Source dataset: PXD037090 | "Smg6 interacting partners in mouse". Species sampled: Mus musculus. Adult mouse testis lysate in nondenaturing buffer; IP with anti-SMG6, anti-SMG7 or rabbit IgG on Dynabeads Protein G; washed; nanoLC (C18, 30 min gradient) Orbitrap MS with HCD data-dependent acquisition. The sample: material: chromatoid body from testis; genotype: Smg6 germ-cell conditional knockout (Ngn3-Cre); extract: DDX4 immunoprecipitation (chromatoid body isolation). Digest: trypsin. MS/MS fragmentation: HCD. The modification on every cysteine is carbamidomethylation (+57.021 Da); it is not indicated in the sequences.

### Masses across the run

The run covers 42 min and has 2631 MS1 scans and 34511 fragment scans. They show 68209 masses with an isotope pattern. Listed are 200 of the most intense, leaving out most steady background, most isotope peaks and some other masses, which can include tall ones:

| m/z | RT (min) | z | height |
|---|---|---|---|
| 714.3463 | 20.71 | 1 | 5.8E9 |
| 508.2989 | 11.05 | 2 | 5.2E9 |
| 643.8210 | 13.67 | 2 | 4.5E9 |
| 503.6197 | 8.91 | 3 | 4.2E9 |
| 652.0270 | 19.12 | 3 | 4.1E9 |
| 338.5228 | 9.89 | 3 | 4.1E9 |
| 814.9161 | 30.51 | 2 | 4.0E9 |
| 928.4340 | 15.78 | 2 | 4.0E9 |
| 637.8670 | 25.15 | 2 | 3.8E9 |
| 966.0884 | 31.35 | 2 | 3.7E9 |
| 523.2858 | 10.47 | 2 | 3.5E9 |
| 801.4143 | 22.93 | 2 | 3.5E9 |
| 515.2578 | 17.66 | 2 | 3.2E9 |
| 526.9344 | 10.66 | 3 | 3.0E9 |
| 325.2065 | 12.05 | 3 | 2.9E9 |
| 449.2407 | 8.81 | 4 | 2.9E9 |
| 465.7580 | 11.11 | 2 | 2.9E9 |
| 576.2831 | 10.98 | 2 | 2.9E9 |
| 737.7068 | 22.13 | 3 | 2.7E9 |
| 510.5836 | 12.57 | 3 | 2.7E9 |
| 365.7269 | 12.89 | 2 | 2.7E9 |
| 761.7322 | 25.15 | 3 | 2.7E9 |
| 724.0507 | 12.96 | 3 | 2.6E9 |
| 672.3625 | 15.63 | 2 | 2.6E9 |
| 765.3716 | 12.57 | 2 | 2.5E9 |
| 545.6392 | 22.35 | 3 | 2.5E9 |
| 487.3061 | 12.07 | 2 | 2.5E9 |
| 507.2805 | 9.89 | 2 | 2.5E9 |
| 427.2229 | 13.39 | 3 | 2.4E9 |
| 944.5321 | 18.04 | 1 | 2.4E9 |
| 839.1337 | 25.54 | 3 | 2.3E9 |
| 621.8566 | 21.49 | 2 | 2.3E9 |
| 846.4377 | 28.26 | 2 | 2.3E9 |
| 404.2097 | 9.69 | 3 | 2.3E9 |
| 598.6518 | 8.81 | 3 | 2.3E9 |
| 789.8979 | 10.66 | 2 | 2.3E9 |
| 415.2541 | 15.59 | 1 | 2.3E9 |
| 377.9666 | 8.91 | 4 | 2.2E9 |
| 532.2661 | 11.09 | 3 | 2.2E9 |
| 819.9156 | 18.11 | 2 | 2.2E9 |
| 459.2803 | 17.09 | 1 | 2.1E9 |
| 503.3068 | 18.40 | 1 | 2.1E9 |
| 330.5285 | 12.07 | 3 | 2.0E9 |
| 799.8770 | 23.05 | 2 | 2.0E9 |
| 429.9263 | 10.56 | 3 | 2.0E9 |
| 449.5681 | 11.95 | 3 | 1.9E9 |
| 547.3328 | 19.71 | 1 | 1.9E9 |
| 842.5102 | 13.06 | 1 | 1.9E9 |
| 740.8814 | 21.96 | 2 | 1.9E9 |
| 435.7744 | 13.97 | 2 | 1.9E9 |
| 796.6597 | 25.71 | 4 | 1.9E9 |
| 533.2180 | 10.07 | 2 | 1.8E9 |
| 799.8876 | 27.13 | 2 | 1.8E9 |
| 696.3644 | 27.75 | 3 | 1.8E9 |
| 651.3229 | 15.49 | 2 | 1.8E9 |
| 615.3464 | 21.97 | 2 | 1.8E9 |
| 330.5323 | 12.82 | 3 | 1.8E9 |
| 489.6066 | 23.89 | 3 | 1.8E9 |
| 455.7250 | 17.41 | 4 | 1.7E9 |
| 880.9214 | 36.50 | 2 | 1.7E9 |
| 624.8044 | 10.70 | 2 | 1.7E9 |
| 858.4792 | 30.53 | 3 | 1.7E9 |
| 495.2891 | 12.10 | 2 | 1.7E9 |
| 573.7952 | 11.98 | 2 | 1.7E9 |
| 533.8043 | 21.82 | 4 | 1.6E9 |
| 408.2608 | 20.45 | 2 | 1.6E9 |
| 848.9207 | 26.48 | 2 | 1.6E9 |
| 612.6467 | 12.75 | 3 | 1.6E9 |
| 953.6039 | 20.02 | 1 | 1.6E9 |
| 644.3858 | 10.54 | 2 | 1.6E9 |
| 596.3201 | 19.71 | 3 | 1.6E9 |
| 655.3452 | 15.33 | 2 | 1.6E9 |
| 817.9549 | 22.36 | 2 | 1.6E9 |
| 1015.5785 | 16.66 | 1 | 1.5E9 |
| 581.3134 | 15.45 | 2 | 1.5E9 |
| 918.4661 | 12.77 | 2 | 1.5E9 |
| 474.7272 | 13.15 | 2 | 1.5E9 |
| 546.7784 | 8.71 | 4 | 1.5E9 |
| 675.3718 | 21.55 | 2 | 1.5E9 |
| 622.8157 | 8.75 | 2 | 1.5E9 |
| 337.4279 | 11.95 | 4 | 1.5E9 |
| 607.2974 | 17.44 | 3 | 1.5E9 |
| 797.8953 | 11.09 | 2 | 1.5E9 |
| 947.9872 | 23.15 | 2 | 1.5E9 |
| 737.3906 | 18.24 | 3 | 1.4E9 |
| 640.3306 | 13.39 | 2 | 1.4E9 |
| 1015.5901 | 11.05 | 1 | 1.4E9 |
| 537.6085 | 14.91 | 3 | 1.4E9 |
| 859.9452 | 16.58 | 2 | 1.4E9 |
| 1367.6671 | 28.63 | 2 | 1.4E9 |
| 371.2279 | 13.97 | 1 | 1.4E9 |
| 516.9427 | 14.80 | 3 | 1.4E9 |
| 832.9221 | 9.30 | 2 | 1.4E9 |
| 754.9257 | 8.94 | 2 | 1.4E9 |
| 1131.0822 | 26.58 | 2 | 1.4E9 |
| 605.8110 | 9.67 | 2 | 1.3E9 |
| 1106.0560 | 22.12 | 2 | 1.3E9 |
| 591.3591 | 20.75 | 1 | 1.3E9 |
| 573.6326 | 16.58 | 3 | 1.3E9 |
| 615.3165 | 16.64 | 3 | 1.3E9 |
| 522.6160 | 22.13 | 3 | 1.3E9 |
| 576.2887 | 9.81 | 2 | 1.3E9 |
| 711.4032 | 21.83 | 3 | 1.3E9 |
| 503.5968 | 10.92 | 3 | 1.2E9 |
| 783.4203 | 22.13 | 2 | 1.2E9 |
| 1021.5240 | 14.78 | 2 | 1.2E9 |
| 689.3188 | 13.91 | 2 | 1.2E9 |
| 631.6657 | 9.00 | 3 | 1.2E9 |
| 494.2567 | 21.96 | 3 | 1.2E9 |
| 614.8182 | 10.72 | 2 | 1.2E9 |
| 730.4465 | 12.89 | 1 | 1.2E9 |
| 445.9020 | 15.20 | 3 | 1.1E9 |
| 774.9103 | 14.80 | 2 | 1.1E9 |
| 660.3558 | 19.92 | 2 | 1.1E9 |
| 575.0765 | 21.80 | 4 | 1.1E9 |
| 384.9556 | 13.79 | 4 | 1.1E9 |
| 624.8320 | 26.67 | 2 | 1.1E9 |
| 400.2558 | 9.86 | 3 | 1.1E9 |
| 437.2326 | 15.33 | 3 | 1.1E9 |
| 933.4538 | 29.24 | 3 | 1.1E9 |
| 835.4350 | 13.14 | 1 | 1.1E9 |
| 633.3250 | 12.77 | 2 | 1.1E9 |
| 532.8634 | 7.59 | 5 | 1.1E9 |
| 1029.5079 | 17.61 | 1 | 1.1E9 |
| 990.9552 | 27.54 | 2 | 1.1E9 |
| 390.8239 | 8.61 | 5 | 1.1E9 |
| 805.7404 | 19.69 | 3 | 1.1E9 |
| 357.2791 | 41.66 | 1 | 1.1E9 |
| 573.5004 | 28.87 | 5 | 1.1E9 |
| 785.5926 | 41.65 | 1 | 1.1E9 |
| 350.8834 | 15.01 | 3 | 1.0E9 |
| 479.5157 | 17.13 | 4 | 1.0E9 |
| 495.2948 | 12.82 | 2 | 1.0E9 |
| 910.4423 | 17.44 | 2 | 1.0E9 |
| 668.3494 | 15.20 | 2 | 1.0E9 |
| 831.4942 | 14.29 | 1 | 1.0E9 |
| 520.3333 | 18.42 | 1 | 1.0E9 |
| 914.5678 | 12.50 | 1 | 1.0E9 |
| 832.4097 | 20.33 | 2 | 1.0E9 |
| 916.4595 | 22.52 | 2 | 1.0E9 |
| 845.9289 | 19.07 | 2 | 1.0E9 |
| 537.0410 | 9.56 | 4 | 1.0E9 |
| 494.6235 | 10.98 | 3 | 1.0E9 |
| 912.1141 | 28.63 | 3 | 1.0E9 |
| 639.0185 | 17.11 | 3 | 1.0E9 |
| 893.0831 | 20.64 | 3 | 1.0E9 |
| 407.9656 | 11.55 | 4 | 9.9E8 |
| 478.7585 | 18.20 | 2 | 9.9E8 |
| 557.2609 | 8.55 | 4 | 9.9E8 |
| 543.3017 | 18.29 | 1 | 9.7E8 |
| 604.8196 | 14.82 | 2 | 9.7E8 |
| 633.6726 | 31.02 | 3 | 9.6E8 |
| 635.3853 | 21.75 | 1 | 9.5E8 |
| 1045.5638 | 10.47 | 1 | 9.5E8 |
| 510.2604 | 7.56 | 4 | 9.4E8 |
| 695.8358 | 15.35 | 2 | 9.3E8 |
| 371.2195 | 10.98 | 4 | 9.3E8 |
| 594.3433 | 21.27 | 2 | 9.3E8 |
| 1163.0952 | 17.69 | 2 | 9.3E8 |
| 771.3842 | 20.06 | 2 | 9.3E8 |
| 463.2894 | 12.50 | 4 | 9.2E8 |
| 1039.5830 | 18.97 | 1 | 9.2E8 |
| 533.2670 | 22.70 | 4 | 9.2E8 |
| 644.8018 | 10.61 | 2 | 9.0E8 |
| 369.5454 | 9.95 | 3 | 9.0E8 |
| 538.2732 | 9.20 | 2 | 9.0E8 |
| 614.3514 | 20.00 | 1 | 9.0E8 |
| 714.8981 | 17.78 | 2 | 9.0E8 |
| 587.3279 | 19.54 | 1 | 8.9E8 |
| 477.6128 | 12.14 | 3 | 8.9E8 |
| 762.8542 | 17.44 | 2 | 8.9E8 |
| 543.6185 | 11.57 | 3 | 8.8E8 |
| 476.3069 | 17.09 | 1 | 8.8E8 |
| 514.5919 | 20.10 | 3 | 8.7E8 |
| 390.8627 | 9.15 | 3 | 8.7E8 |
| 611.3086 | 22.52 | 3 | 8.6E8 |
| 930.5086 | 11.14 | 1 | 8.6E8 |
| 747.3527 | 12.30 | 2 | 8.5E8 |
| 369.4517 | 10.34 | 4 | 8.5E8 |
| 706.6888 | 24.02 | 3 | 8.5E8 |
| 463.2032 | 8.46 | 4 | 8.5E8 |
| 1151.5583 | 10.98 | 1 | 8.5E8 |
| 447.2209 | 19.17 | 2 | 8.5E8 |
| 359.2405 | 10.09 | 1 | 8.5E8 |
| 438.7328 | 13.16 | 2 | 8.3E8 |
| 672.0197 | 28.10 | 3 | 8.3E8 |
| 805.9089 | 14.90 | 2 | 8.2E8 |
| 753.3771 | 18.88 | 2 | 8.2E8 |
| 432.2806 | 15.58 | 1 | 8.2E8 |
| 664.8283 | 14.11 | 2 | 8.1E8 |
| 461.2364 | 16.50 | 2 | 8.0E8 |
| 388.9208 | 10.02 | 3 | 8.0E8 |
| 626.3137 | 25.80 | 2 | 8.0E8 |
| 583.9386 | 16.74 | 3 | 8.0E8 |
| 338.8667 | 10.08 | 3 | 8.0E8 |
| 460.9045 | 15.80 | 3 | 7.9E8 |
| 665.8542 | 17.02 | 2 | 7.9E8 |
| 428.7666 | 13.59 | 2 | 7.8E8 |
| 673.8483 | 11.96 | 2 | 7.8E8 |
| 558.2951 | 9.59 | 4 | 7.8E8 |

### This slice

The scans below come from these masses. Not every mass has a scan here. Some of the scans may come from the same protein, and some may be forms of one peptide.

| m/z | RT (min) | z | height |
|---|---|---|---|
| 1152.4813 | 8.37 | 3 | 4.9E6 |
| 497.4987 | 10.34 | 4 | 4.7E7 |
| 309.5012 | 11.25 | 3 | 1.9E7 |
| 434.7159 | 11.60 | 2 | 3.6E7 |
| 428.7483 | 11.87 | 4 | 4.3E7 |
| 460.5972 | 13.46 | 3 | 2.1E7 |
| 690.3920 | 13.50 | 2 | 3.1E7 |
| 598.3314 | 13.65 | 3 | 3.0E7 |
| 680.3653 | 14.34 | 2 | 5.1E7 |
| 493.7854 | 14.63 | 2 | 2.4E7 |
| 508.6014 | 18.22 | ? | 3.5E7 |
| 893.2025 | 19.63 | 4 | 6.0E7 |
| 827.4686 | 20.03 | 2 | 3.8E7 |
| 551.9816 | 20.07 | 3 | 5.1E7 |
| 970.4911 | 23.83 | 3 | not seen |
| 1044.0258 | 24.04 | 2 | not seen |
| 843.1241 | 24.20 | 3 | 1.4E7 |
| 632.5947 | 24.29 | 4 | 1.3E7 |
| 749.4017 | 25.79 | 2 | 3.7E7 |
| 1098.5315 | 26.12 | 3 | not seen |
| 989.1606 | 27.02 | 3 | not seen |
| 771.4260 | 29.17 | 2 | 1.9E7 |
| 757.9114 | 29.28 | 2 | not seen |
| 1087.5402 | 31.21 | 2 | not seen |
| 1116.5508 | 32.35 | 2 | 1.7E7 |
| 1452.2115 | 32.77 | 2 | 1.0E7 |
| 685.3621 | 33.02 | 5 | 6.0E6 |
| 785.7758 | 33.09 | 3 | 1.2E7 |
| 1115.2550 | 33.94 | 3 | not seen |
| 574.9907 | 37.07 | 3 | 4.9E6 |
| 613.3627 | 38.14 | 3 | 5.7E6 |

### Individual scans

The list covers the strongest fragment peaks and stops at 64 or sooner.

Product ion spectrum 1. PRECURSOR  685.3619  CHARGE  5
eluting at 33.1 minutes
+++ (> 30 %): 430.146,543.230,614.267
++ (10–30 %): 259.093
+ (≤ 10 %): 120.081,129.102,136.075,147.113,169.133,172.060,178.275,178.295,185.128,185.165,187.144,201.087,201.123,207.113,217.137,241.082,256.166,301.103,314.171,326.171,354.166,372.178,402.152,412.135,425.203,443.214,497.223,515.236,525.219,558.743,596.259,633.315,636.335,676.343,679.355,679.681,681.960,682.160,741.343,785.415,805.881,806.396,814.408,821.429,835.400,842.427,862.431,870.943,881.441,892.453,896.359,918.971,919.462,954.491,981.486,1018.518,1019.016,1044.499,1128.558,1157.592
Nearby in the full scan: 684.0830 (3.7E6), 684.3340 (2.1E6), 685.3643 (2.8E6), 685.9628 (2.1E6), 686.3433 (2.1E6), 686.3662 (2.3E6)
First choice: QLFRPVAMSRPDNDLIAEVILYSEGFKDAK (0.60)
Ions assigned: 147.113: y1 +K, 881.441: y8, 1044.499: y9 +Y, 1157.592: y10 +L, 785.415: y14++, 814.408: b14++, 870.943: b15++ +L, 129.102: y1-H2O, 201.123: y2-NH3, 805.881: b14-NH3++, 862.431: b15-NH3++, 918.971: b16-NH3++, 954.491: b17-NH3++, 1018.518: b18-H2O++, 1019.016: b18-NH3++, 681.960: precursor-NH3^5, 120.081: immonium F, 136.075: immonium Y, 682.160: precursor-NH3^5 isotope

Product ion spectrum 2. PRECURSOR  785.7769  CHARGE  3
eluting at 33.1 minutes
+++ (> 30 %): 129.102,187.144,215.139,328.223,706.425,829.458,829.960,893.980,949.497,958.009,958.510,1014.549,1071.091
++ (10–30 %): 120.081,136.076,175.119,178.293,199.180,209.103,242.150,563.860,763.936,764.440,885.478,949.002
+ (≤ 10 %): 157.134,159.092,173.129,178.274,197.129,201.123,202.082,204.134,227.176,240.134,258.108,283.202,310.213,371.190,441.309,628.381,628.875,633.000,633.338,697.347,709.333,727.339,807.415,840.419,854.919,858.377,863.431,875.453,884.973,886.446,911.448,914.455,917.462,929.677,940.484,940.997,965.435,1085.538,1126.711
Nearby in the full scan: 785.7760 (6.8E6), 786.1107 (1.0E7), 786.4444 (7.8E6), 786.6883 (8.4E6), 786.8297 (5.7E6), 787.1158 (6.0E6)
First choice: TLIIQEMDGVEPVLYPLLRR (0.90)
Ions assigned: 175.119: y1 +R, 1126.711: y9, 563.860: y9++, 628.381: y10++ +E, 706.425: y12++ +GV, 763.936: y13++ +D, 893.980: y15++ +EM, 958.009: y16++ +Q, 1014.549: y17++ +I, 1071.091: y18++ +I, 215.139: b2 +TL, 328.223: b3 +I, 441.309: b4 +I, 884.973: y15-H2O++, 949.002: y16-H2O++, 949.497: y16-NH3++, 197.129: b2-H2O, 310.213: b3-H2O, 187.144: a2, 199.180: internal LI-CO, 227.176: internal LI, 242.150: internal IQ, 258.108: internal QE, 371.190: internal IQE, 136.076: immonium Y, 764.440: y13++ isotope, 885.478: y15-H2O++ isotope, 958.510: y16++ isotope

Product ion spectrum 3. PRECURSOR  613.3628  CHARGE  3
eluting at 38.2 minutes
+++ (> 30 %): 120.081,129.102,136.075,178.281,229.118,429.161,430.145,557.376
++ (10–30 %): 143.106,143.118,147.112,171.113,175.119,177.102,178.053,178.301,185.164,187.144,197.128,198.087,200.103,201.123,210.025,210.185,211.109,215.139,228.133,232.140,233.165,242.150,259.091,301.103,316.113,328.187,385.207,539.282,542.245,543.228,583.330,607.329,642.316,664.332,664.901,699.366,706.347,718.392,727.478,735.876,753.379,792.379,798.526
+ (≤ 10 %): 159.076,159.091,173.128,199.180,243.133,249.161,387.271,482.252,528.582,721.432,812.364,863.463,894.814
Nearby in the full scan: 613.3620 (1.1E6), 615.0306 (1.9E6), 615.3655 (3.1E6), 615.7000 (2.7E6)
First choice: LQNLLSELEAGLGIVLR (0.65)
Ions assigned: 175.119: y1 +R, 387.271: y3 +VL, 557.376: y5 +GI, 727.478: y7 +GL, 798.526: y8 +A, 242.150: b2 +LQ

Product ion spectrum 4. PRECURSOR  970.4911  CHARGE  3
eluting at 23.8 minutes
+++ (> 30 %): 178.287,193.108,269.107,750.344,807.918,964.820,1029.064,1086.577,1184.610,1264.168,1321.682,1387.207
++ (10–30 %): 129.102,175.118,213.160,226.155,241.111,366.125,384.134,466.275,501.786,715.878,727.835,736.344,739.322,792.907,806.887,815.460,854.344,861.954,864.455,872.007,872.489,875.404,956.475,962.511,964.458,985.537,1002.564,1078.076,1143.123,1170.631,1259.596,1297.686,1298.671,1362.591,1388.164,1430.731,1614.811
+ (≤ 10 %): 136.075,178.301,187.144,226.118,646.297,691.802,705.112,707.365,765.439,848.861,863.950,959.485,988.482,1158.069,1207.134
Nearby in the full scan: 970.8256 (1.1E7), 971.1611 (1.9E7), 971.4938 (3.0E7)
First choice: KPESLTADDFSNGHILPVIQTPDMQR (0.90)
Ions assigned: 175.118: y1 +R, 646.297: y5, 875.404: y7 +QT, 988.482: y8 +I, 1184.610: y10 +PV, 1297.686: y11 +L, 226.155: b2 +KP, 1362.591: b13, 750.344: b14++ +H, 806.887: b15++ +I, 964.820: precursor-NH3+++
Probable second peptide in the scan: HMDGGQIDGQEITATAVLAPWPRPPPR (3+, m/z 970.83): 269.107: b2, 384.134: b3, 466.275: y4, 739.322: b7, 854.344: b8, 1002.564: y8

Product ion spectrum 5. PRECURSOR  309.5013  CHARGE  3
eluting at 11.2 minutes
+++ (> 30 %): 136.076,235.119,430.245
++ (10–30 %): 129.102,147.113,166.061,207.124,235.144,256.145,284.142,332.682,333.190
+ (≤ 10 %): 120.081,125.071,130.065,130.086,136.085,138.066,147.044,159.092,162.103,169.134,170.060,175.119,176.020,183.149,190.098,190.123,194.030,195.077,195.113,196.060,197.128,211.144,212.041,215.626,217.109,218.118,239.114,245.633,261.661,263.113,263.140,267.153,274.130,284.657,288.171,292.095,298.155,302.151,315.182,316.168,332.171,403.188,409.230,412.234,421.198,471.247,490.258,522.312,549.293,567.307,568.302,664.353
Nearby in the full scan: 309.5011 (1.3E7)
First choice: YVPHPWK (0.99)
Ions assigned: 147.113: y1 +K, 333.190: y2 +W, 430.245: y3 +P, 215.626: y3++, 567.307: y4 +H, 664.353: y5 +P, 332.682: y5++, 263.140: b2 +YV, 129.102: y1-H2O, 130.086: y1-NH3, 315.182: y2-H2O, 316.168: y2-NH3, 412.234: y3-H2O, 549.293: y4-H2O, 235.144: a2, 169.134: internal VP-CO, 197.128: internal VP, 207.124: internal PH-CO, 235.119: internal PH, 256.145: internal PW-CO, 284.142: internal PW, 332.171: internal PHP, 421.198: internal HPW, 136.076: immonium Y, 159.092: immonium W

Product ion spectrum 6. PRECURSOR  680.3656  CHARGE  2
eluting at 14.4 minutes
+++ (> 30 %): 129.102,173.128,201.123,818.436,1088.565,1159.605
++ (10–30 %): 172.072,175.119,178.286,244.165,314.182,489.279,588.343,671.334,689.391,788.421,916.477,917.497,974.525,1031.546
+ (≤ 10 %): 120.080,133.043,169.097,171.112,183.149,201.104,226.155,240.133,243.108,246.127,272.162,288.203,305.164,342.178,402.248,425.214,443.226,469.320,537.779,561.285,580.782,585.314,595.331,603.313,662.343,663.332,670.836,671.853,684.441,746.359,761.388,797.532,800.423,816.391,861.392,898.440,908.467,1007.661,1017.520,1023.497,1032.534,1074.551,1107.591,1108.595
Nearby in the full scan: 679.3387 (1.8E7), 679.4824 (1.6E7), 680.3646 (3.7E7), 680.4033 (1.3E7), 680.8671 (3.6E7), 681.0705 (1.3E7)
First choice: TVAGGGVETVSNLR (0.99)
Ions assigned: 175.119: y1 +R, 288.203: y2 +L, 402.248: y3 +N, 489.279: y4 +S, 588.343: y5 +V, 689.391: y6 +T, 818.436: y7 +E, 917.497: y8 +V, 974.525: y9 +G, 1031.546: y10 +G, 1088.565: y11 +G, 1159.605: y12 +A, 201.123: b2 +TV, 272.162: b3 +A, 443.226: b6 +GGG, 671.334: b8 +VE, 800.423: y7-H2O, 425.214: b6-H2O, 173.128: a2, 244.165: a3, 671.853: precursor-NH3++, 171.112: internal VA, 172.072: internal GGG, 243.108: internal AGGG

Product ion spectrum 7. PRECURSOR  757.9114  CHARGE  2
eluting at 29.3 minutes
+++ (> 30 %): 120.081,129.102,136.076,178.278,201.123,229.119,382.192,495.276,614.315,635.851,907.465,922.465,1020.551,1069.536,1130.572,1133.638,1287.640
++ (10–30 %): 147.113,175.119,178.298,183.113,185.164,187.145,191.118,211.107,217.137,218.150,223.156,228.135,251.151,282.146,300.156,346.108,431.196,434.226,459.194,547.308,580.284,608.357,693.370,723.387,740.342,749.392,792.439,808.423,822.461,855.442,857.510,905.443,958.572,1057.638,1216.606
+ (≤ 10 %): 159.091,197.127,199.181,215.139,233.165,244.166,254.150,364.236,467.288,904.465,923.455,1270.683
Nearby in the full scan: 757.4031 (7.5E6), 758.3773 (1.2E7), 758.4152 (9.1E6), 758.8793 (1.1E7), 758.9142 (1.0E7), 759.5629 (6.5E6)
First choice: MLHLLDVIGGSFGR (0.99)
Ions assigned: 175.119: y1 +R, 580.284: y6, 693.370: y7 +I, 792.439: y8 +V, 907.465: y9 +D, 1020.551: y10 +L, 1133.638: y11 +L, 1270.683: y12 +H, 635.851: y12++, 382.192: b3 +MLH, 495.276: b4 +L, 608.357: b5 +L, 723.387: b6 +D, 822.461: b7 +V, 217.137: a2, 749.392: precursor-NH3++, 228.135: internal IGG, 364.236: internal LHL, 120.081: immonium F
Probable second peptide in the scan: EVAFFNNFLTDAK (2+, m/z 758.38): 147.113: y1, 218.150: y2, 229.119: b2, 300.156: b3, 434.226: y4, 547.308: y5, 808.423: y7, 922.465: y8, 1069.536: y9, 1216.606: y10, 1287.640: y11

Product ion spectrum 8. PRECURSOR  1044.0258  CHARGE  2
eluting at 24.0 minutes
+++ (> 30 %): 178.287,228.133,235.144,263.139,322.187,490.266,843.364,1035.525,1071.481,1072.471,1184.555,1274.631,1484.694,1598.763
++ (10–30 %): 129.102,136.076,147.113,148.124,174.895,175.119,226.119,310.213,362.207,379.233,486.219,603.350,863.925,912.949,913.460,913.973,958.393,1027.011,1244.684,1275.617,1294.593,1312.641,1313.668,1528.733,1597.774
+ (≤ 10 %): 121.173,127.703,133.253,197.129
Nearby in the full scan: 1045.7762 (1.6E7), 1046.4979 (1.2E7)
First choice: YVVQIGDKIIDYNEDFR (0.99)
Ions assigned: 175.119: y1 +R, 322.187: y2 +F, 843.364: y6, 958.393: y7 +D, 1071.481: y8 +I, 1184.555: y9 +I, 1312.641: y10 +K, 1484.694: y12 +GD, 1597.774: y13 +I, 912.949: y15++ +VQ, 263.139: b2 +YV, 362.207: b3 +V, 490.266: b4 +Q, 603.350: b5 +I, 1244.684: b11, 235.144: a2, 228.133: internal VQ, 136.076: immonium Y

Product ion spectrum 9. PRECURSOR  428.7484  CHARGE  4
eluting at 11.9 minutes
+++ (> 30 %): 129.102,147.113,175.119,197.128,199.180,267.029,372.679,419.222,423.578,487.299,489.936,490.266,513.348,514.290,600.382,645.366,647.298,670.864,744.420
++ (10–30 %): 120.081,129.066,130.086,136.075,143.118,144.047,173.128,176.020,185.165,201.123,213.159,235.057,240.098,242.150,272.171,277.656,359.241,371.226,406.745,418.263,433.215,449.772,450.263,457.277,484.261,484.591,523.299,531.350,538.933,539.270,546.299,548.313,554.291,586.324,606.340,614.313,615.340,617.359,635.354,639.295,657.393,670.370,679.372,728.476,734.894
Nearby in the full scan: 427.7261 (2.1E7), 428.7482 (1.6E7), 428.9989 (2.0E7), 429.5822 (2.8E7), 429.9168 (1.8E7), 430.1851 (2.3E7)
First choice: LLQQEEDKKIQLAR (0.99)
Ions assigned: 175.119: y1 +R, 359.241: y3 +LA, 487.299: y4 +Q, 600.382: y5 +I, 728.476: y6 +K, 615.340: y10++, 679.372: y11++ +Q, 606.340: y10-H2O++, 670.370: y11-H2O++, 670.864: y11-NH3++, 734.894: y12-NH3++, 199.180: a2

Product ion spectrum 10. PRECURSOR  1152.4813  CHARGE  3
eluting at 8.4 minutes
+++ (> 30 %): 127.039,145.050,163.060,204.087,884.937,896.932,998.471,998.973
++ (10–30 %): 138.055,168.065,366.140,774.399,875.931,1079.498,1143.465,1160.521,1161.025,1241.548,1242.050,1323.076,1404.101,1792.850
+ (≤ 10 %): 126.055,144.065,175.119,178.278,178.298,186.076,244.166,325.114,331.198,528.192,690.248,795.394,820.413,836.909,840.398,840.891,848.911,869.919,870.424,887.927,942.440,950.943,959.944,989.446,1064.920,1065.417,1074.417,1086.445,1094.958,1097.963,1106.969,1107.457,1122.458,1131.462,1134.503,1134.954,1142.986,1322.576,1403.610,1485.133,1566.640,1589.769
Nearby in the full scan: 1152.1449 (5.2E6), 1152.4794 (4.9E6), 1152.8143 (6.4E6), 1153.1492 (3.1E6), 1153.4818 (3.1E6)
First choice: unknown

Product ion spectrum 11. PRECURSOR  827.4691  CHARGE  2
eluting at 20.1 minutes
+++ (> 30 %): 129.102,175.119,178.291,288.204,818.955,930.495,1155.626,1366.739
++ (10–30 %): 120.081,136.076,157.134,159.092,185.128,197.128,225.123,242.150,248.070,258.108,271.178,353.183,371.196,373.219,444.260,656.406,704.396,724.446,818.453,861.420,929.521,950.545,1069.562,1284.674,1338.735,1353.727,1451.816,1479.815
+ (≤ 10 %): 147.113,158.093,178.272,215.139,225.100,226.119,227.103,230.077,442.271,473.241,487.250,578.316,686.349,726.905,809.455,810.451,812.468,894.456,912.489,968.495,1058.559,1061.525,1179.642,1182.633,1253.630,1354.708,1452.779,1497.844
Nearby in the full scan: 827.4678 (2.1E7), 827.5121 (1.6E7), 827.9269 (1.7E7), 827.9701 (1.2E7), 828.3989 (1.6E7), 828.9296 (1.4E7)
First choice: LAVGNIRPESLSEIR (0.90)
Ions assigned: 175.119: y1 +R, 288.204: y2 +I, 704.396: y6, 930.495: y8 +PE, 185.128: b2 +LA, 724.446: b7, 950.545: b9 +PE, 1366.739: b13, 1479.815: b14 +I, 158.093: y1-NH3, 271.178: y2-NH3, 487.250: y4-NH3, 912.489: y8-H2O, 1069.562: y9-NH3, 1353.727: y12-NH3, 1451.816: y13-H2O, 1452.779: y13-NH3, 726.905: y13-NH3++, 157.134: a2, 1338.735: a13, 818.453: precursor-H2O++, 818.955: precursor-NH3++, 227.103: internal PE
Probable second peptide in the scan: ELQEPECIIVAPTR (2+, m/z 827.93): 371.196: b3, 373.219: y3, 444.260: y4, 656.406: y6, 929.521: y8, 1155.626: y10

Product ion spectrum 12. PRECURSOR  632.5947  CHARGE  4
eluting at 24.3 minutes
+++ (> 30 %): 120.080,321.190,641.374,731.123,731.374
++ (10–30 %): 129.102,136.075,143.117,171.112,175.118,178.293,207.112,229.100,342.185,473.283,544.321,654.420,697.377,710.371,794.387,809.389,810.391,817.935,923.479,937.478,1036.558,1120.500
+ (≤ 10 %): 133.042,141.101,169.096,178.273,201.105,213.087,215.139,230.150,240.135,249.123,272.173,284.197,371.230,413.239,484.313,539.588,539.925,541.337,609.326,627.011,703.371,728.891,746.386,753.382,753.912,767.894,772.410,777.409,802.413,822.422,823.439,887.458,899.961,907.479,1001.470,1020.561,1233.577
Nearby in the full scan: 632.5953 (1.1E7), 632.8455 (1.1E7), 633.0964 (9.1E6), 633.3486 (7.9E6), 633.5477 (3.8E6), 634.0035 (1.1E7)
First choice: AVIEKLPEDDKPSFFGLPANIAR (0.90)
Ions assigned: 175.118: y1 +R, 473.283: y4 +NIA, 544.321: y5 +A, 641.374: y6 +P, 321.190: y6++, 937.478: y17++, 171.112: b2 +AV, 284.197: b3 +I, 413.239: b4 +E, 541.337: b5 +K, 654.420: b6 +L, 887.458: b16++, 703.371: b13-NH3++, 143.117: a2, 141.101: internal PA-CO, 169.096: internal PA, 371.230: internal IEK, 484.313: internal IEKL, 120.080: immonium F

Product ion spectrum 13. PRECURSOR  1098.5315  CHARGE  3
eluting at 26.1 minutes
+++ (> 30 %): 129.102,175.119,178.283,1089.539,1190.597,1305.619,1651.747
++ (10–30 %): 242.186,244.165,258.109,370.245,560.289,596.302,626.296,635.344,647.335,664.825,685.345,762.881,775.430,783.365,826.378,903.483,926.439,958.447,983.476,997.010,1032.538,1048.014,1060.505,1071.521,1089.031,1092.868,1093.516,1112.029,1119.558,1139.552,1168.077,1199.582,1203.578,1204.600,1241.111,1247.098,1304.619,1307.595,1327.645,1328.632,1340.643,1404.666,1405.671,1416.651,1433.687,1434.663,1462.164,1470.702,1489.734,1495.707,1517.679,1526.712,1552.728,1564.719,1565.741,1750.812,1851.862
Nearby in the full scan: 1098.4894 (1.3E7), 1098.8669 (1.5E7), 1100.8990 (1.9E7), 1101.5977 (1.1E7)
First choice: IKQDEADSALQEITVSMQDASEQKTELER with an M+1 precursor (0.99)
Ions assigned: 175.119: y1 +R, 647.335: y5, 775.430: y6 +K, 903.483: y7 +Q, 1032.538: y8 +E, 1119.558: y9 +S, 560.289: y9++, 1190.597: y10 +A, 1305.619: y11 +D, 1433.687: y12 +Q, 1564.719: y13 +M, 1651.747: y14 +S, 826.378: y14++, 1750.812: y15 +V, 1851.862: y16 +T, 926.439: y16++, 1168.077: y20++, 1203.578: y21++ +A, 1247.098: y22++ +S, 1304.619: y23++ +D, 1404.666: y25++ +EA, 1462.164: y26++ +D, 1060.505: y28+++ +KQ, 242.186: b2 +IK, 370.245: b3 +Q, 685.345: b6 +DEA, 958.447: b9 +DSA, 1071.521: b10 +L, 1199.582: b11 +Q, 1328.632: b12 +E, 664.825: b12++, 1416.651: y12-NH3, 1517.679: y27-NH3++, 596.302: b5-H2O, 783.365: b7-NH3, 762.881: b14-H2O++, 258.109: internal QE

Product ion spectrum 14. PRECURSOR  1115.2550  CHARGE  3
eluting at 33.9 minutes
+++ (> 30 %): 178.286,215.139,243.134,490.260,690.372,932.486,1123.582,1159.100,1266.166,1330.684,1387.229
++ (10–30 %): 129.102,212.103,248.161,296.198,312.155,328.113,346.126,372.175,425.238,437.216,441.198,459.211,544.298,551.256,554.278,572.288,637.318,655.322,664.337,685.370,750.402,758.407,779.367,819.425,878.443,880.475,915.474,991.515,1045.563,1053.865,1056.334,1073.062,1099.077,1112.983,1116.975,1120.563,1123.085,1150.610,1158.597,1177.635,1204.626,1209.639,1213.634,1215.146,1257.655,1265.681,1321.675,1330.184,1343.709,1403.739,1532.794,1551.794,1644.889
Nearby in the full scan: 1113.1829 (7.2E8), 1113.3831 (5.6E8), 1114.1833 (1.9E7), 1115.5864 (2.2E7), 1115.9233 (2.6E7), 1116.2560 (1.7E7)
First choice: LEESLLETLATSQGNILENKDLIESLNQTK (0.99)
Ions assigned: 248.161: y2 +TK, 490.260: y4 +NQ, 690.372: y6 +SL, 819.425: y7 +E, 932.486: y8 +I, 1644.889: y14, 1123.085: y20++, 1158.597: y21++ +A, 1215.146: y22++ +L, 1265.681: y23++ +T, 1330.184: y24++ +E, 243.134: b2 +LE, 372.175: b3 +E, 459.211: b4 +S, 572.288: b5 +L, 685.370: b6 +L, 915.474: b8 +ET, 129.102: y1-H2O, 1321.675: y24-NH3++, 441.198: b4-H2O, 554.278: b5-H2O, 215.139: a2, 544.298: a5, 328.113: internal EES-H2O, 346.126: internal EES, 1159.100: y21++ isotope, 1330.684: y24++ isotope

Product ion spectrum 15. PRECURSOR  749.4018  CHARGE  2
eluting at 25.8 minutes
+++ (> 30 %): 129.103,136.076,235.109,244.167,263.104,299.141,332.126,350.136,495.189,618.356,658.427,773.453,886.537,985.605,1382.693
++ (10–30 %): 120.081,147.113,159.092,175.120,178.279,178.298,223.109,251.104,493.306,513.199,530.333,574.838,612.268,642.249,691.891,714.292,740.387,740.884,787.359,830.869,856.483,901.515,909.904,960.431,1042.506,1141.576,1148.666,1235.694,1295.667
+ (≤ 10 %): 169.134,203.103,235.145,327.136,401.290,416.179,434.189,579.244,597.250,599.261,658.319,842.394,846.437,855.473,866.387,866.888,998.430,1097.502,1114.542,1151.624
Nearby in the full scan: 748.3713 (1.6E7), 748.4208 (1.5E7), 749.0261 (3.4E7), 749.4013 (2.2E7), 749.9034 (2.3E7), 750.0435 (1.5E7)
First choice: DFSYVIDKELLR (0.99)
Ions assigned: 175.120: y1 +R, 401.290: y3 +LL, 530.333: y4 +E, 658.427: y5 +K, 773.453: y6 +D, 886.537: y7 +I, 985.605: y8 +V, 493.306: y8++, 1148.666: y9 +Y, 574.838: y9++, 1235.694: y10 +S, 618.356: y10++, 691.891: y11++ +F, 263.104: b2 +DF, 350.136: b3 +S, 513.199: b4 +Y, 612.268: b5 +V, 332.126: b3-H2O, 495.189: b4-H2O, 235.109: a2, 740.884: precursor-NH3++, 223.109: internal SY-CO, 251.104: internal SY, 120.081: immonium F, 136.076: immonium Y
Probable second peptide in the scan: YYTSASGDEMVSLKDYCTR (3+, m/z 749.33): 327.136: b2, 599.261: y4, 714.292: y5, 1042.506: y8, 1141.576: y9

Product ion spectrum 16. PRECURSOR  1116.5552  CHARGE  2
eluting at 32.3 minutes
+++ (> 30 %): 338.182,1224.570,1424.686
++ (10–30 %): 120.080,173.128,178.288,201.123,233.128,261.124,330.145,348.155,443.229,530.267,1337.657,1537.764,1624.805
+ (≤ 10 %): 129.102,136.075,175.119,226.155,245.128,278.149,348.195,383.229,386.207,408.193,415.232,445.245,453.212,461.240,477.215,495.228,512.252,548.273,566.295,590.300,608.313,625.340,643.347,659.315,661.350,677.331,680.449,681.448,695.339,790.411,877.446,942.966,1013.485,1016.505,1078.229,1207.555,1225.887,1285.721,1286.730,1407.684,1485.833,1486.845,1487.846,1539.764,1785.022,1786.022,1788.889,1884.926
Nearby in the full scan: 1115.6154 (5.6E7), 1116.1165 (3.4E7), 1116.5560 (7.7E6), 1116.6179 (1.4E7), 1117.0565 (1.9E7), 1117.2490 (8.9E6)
First choice: SIFPYSISLPNSCSILDYR (0.99)
Ions assigned: 175.119: y1 +R, 338.182: y2 +Y, 453.212: y3 +D, 566.295: y4 +L, 1013.485: y8, 1224.570: y10 +PN, 1337.657: y11 +L, 1424.686: y12 +S, 1537.764: y13 +I, 1624.805: y14 +S, 1884.926: y16 +PY, 942.966: y16++, 1016.505: y17++ +F, 201.123: b2 +SI, 348.195: b3 +F, 445.245: b4 +P, 608.313: b5 +Y, 695.339: b6 +S, 1207.555: y10-NH3, 590.300: b5-H2O, 677.331: b6-H2O, 790.411: b7-H2O, 877.446: b8-H2O, 173.128: a2, 233.128: internal PY-CO, 245.128: internal FP, 261.124: internal PY, 330.145: internal PYS-H2O, 348.155: internal PYS, 408.193: internal FPY, 461.240: internal PYSI, 495.228: internal FPYS, 548.273: internal PYSIS, 120.080: immonium F, 136.075: immonium Y

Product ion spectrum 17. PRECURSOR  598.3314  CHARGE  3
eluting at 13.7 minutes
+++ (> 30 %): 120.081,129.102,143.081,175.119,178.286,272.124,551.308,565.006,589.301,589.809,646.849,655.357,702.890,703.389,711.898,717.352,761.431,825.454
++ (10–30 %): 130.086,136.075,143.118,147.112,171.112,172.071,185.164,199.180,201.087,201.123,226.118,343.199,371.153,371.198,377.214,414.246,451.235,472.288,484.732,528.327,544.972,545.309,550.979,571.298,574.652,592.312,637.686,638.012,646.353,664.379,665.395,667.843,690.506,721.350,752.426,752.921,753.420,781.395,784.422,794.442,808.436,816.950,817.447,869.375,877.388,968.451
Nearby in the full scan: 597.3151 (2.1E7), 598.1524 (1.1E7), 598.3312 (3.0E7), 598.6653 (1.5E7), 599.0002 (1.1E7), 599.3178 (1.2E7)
First choice: AAEVLISQLDREHRR (0.90)
Ions assigned: 175.119: y1 +R, 753.420: y5, 377.214: y5++, 655.357: y10++, 711.898: y11++ +L, 761.431: y12++ +V, 574.652: y14+++ +AE, 143.081: b2 +AA, 272.124: b3 +E, 589.809: y9-H2O++, 646.353: y10-H2O++, 646.849: y10-NH3++, 702.890: y11-H2O++, 703.389: y11-NH3++, 752.426: y12-H2O++, 752.921: y12-NH3++, 816.950: y13-H2O++, 817.447: y13-NH3++, 794.442: b8-H2O, 201.087: internal AE, 201.123: internal IS

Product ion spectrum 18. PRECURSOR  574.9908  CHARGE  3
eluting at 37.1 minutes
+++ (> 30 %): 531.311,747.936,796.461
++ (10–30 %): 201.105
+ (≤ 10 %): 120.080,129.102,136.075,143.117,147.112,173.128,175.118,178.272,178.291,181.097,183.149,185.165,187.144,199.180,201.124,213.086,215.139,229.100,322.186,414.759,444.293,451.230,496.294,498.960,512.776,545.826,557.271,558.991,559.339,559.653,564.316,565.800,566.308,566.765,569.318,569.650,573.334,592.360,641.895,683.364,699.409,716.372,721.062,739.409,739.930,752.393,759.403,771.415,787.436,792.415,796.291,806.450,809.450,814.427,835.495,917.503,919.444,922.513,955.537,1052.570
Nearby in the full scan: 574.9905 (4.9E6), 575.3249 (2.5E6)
First choice: MPPDVIRDILEGVLR (0.99)
Ions assigned: 175.118: y1 +R, 444.293: y4 +GVL, 573.334: y5 +E, 592.360: y10++, 641.895: y11++ +V, 699.409: y12++ +D, 747.936: y13++ +P, 498.960: y13+++, 796.461: y14++ +P, 531.311: y14+++, 229.100: b2 +MP, 201.105: a2, 569.318: precursor-NH3+++, 213.086: internal PD, 569.650: precursor-NH3+++ isotope

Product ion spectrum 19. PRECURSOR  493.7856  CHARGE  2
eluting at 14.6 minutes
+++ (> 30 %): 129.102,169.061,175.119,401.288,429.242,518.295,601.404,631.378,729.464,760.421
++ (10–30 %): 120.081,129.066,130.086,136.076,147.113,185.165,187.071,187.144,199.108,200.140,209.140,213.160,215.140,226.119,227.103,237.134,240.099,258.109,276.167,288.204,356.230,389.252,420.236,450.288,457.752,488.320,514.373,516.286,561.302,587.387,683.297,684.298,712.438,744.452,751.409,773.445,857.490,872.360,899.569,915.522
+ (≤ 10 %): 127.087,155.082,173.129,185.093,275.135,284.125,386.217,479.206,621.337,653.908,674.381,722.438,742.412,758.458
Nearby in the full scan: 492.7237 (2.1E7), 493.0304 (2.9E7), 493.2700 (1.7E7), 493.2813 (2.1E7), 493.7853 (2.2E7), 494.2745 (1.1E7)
First choice: AGEQSILLR (0.99)
Ions assigned: 175.119: y1 +R, 288.204: y2 +L, 401.288: y3 +L, 514.373: y4 +I, 601.404: y5 +S, 729.464: y6 +Q, 915.522: y8 +GE, 129.066: b2 +AG, 258.109: b3 +E, 712.438: y6-NH3, 356.230: y6-H2O++, 240.099: b3-H2O

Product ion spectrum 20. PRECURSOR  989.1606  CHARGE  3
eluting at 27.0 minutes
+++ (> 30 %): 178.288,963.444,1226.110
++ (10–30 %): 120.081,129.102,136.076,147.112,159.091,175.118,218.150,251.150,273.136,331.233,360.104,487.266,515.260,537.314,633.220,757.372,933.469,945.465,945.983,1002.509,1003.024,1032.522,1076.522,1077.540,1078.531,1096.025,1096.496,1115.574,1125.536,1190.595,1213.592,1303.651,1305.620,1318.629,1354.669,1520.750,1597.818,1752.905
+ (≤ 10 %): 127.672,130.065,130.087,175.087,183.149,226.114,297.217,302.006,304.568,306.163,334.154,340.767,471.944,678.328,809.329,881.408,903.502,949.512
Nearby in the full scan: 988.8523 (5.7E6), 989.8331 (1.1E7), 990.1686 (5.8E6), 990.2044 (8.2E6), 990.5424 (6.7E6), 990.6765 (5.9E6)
First choice: LTYHPGPLTSEGTWVIHLPMSSDDIAK (0.90)
Ions assigned: 147.112: y1 +K, 218.150: y2 +A, 331.233: y3 +I, 963.444: y9, 1076.522: y10 +L, 1213.592: y11 +H, 1226.110: y23++, 515.260: b4, 1354.669: b13, 1752.905: b16 +WVI, 945.465: b17++ +H, 129.102: y1-H2O, 130.087: y1-NH3, 487.266: a4, 633.220: internal PMSSDD, 136.076: immonium Y, 159.091: immonium W

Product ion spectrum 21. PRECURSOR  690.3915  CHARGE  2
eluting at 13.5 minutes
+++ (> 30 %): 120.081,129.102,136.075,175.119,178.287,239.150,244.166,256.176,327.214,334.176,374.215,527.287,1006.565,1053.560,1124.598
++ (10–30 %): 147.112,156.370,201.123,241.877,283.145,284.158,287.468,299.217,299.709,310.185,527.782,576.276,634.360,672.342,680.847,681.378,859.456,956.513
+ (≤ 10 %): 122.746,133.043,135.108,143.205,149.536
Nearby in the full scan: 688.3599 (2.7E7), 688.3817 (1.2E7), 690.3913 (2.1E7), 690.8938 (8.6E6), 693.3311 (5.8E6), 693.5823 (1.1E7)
First choice: VRAPPGILSDAQR (0.99)
Ions assigned: 175.119: y1 +R, 374.215: y3 +AQ, 576.276: y5 +SD, 859.456: y8 +GIL, 956.513: y9 +P, 1053.560: y10 +P, 527.287: y10++, 1124.598: y11 +A, 256.176: b2 +VR, 327.214: b3 +A, 1006.565: b10, 239.150: b2-NH3, 310.185: b3-NH3, 299.217: a3, 681.378: precursor-H2O++, 201.123: internal LS

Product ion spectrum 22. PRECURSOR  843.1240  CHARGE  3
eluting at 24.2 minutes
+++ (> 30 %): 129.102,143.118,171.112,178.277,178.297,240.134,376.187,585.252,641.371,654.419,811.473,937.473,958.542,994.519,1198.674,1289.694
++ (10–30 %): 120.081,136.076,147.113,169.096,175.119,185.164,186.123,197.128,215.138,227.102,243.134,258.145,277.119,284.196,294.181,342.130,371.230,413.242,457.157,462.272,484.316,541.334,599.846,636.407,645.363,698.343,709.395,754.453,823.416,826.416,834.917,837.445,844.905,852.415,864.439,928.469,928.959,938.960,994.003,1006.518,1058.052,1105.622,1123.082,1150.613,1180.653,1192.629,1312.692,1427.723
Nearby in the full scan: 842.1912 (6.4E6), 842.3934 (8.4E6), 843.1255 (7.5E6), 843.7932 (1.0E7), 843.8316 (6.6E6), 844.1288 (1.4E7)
Same neutral mass as scan 12, in a different charge state and at about the same time. Recurring here: scan 12's b2, b3, b4, b5, b6, y1, y6 and y17++.
First choice: AVIEKLPEDDKPSFFGLPANIAR (0.99)
Ions assigned: 175.119: y1 +R, 641.371: y6, 754.453: y7 +L, 811.473: y8 +G, 958.542: y9 +F, 1105.622: y10 +F, 1192.629: y11 +S, 1289.694: y12 +P, 645.363: y12++, 709.395: y13++ +K, 937.473: y17++, 994.003: y18++ +L, 1058.052: y19++ +K, 171.112: b2 +AV, 284.196: b3 +I, 413.242: b4 +E, 541.334: b5 +K, 654.419: b6 +L, 928.469: y17-H2O++, 928.959: y17-NH3++, 636.407: b6-H2O, 143.118: a2, 837.445: precursor-NH3+++, 169.096: internal PA, 215.138: internal IE-CO, 227.102: internal PE, 240.134: internal EK-H2O, 243.134: internal IE, 258.145: internal EK, 342.130: internal PED, 371.230: internal IEK, 457.157: internal PEDD, 585.252: internal PEDDK, 120.081: immonium F

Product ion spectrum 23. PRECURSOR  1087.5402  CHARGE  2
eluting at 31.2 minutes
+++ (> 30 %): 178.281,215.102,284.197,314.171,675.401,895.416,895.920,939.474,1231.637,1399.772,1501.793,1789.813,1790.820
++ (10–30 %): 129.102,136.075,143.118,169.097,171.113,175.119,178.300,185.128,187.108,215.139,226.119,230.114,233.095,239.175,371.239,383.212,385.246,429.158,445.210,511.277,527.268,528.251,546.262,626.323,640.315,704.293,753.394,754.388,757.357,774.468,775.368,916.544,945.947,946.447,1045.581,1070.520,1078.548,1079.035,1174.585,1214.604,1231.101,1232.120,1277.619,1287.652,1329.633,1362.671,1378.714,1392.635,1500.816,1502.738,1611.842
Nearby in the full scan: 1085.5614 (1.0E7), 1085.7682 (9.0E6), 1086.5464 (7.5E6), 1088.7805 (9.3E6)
First choice: GILTPSDEFQFWIEQAHR (0.99)
Ions assigned: 175.119: y1 +R, 383.212: y3 +AH, 511.277: y4 +Q, 640.315: y5 +E, 753.394: y6 +I, 939.474: y7 +W, 1214.604: y9 +QF, 1789.813: y14, 895.416: y14++, 945.947: y15++ +T, 171.113: b2 +GI, 284.197: b3 +L, 385.246: b4 +T, 1070.520: b10-H2O, 143.118: a2, 1078.548: precursor-H2O++, 1079.035: precursor-NH3++, 429.158: internal PSDE, 895.920: y14++ isotope, 946.447: y15++ isotope, 1790.820: y14 isotope

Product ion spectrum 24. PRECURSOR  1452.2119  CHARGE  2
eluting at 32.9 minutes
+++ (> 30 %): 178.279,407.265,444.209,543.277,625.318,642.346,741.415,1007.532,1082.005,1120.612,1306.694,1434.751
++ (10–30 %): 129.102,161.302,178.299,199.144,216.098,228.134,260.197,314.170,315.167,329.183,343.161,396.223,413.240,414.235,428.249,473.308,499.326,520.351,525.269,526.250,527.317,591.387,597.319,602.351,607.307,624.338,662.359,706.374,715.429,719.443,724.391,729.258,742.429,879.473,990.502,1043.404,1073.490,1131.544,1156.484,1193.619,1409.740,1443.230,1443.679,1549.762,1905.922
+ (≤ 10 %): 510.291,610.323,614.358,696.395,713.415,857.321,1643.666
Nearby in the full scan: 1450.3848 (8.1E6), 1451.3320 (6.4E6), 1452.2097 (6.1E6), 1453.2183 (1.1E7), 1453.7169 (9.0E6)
First choice: VVTNIDVPCGGNQDQWIQCGAALFLK (0.99)
Ions assigned: 260.197: y2 +LK, 407.265: y3 +F, 520.351: y4 +L, 591.387: y5 +A, 719.443: y7 +GA, 879.473: y8 +C, 1007.532: y9 +Q, 1120.612: y10 +I, 1306.694: y11 +W, 1434.751: y12 +Q, 1549.762: y13 +D, 1905.922: y17, 1082.005: y19++ +PC, 1131.544: y20++ +V, 199.144: b2 +VV, 414.235: b4 +TN, 527.317: b5 +I, 642.346: b6 +D, 741.415: b7 +V, 129.102: y1-H2O, 990.502: y9-NH3, 1073.490: y19-NH3++, 396.223: b4-H2O, 510.291: b5-NH3, 624.338: b6-H2O, 625.318: b6-NH3, 724.391: b7-NH3, 499.326: a5, 713.415: a7, 1443.679: precursor-NH3++, 216.098: internal TN, 228.134: internal NI, 315.167: internal VTN, 329.183: internal TNI, 343.161: internal NID, 428.249: internal VTNI, 444.209: internal TNID

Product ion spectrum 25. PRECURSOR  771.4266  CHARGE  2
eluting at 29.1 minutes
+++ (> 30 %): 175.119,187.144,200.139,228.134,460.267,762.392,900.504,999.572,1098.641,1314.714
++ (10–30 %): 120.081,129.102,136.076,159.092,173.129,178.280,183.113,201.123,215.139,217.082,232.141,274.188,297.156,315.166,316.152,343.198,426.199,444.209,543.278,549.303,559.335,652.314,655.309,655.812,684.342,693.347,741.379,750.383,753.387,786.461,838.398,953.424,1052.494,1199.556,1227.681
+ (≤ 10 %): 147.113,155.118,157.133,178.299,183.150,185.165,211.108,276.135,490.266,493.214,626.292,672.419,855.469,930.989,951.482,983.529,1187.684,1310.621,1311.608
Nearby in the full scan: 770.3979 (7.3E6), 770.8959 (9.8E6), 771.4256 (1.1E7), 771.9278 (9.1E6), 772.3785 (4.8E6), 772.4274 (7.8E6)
First choice: NLSEVVNNIVWVR (0.99)
Ions assigned: 175.119: y1 +R, 274.188: y2 +V, 460.267: y3 +W, 559.335: y4 +V, 672.419: y5 +I, 786.461: y6 +N, 900.504: y7 +N, 999.572: y8 +V, 1098.641: y9 +V, 1227.681: y10 +E, 1314.714: y11 +S, 228.134: b2 +NL, 315.166: b3 +S, 444.209: b4 +E, 543.278: b5 +V, 211.108: b2-NH3, 297.156: b3-H2O, 426.199: b4-H2O, 200.139: a2, 173.129: internal LS-CO, 183.113: internal LS-H2O, 201.123: internal LS, 217.082: internal SE, 316.152: internal SEV, 159.092: immonium W

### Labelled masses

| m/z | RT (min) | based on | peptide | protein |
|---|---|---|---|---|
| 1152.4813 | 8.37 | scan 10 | unassigned | - |
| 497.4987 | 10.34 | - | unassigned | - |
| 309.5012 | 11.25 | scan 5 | YVPHPWK | Dync2h1 |
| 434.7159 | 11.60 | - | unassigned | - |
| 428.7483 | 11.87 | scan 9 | LLQQEEDKKIQLAR | Dync2h1 |
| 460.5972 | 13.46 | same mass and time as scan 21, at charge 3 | VRAPPGILSDAQR | Catspere (or a close relative) |
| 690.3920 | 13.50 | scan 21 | VRAPPGILSDAQR | Catspere (or a close relative) |
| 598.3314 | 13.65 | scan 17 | AAEVLISQLDREHRR | Dync2h1 |
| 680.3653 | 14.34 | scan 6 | TVAGGGVETVSNLR | Dync2h1 |
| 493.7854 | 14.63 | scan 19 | AGEQSILLR | Dync2h1 |
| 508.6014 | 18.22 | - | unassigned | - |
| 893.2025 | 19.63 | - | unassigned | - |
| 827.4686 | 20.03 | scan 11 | LAVGNIRPESLSEIR | Dync2h1 |
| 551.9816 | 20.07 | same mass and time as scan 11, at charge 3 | LAVGNIRPESLSEIR | Dync2h1 |
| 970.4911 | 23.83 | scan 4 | KPESLTADDFSNGHILPVIQTPDMQR | Dync2h1 |
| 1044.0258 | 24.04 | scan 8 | YVVQIGDKIIDYNEDFR | Dync2h1 |
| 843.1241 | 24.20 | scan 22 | AVIEKLPEDDKPSFFGLPANIAR | Dync2h1 |
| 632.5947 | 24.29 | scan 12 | AVIEKLPEDDKPSFFGLPANIAR | Dync2h1 |
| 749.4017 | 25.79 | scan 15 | DFSYVIDKELLR | Catspere (or a close relative) |
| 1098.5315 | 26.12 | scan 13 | IKQDEADSALQEITVSMQDASEQKTELER with an M+1 precursor | Dync2h1 |
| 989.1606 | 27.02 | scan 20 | LTYHPGPLTSEGTWVIHLPMSSDDIAK | Catspere |
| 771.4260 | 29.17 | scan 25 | NLSEVVNNIVWVR | Dync2h1 |
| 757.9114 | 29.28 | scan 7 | MLHLLDVIGGSFGR | Dync2h1 |
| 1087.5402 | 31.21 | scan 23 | GILTPSDEFQFWIEQAHR | Dync2h1 |
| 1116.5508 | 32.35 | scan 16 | SIFPYSISLPNSCSILDYR | Dync2h1 |
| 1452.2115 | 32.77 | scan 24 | VVTNIDVPCGGNQDQWIQCGAALFLK | Dync2h1 |
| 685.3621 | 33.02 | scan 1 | QLFRPVAMSRPDNDLIAEVILYSEGFKDAK (uncertain) | Dync2h1, if the peptide is right |
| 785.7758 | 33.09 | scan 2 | TLIIQEMDGVEPVLYPLLRR | Dync2h1 |
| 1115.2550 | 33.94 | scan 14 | LEESLLETLATSQGNILENKDLIESLNQTK | Dync2h1 |
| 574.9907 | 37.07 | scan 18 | MPPDVIRDILEGVLR | Dync2h1 |
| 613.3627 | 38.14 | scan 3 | LQNLLSELEAGLGIVLR (uncertain) | Dync2h1, if the peptide is right |

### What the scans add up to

- Scans 2, 4, 5, 6, 7, 8, 9, 11, 12, 13, 14, 16, 17, 18, 19, 22, 23, 24 and 25: 18 peptides of Cytoplasmic dynein 2 heavy chain 1 (Dync2h1, Q45VK7). These scans cover residues 168-185, 248-261, 309-315, 478-490, 999-1012, 2245-2270, 2917-2954, 2989-3003, 3007-3021, 3170-3184, 3322-3341, 3350-3366, 3421-3464, 3962-4003 and 4279-4304 of its 4306 residues. Scans 1 and 3 may belong here too.
- Scans 15, 20 and 21: 3 peptides of Cation channel sperm-associated auxiliary subunit epsilon (Catspere, P0DP43). These scans cover residues 197-223, 301-313 and 757-768 of its 985 residues. 2 of the peptides could also come from a close relative.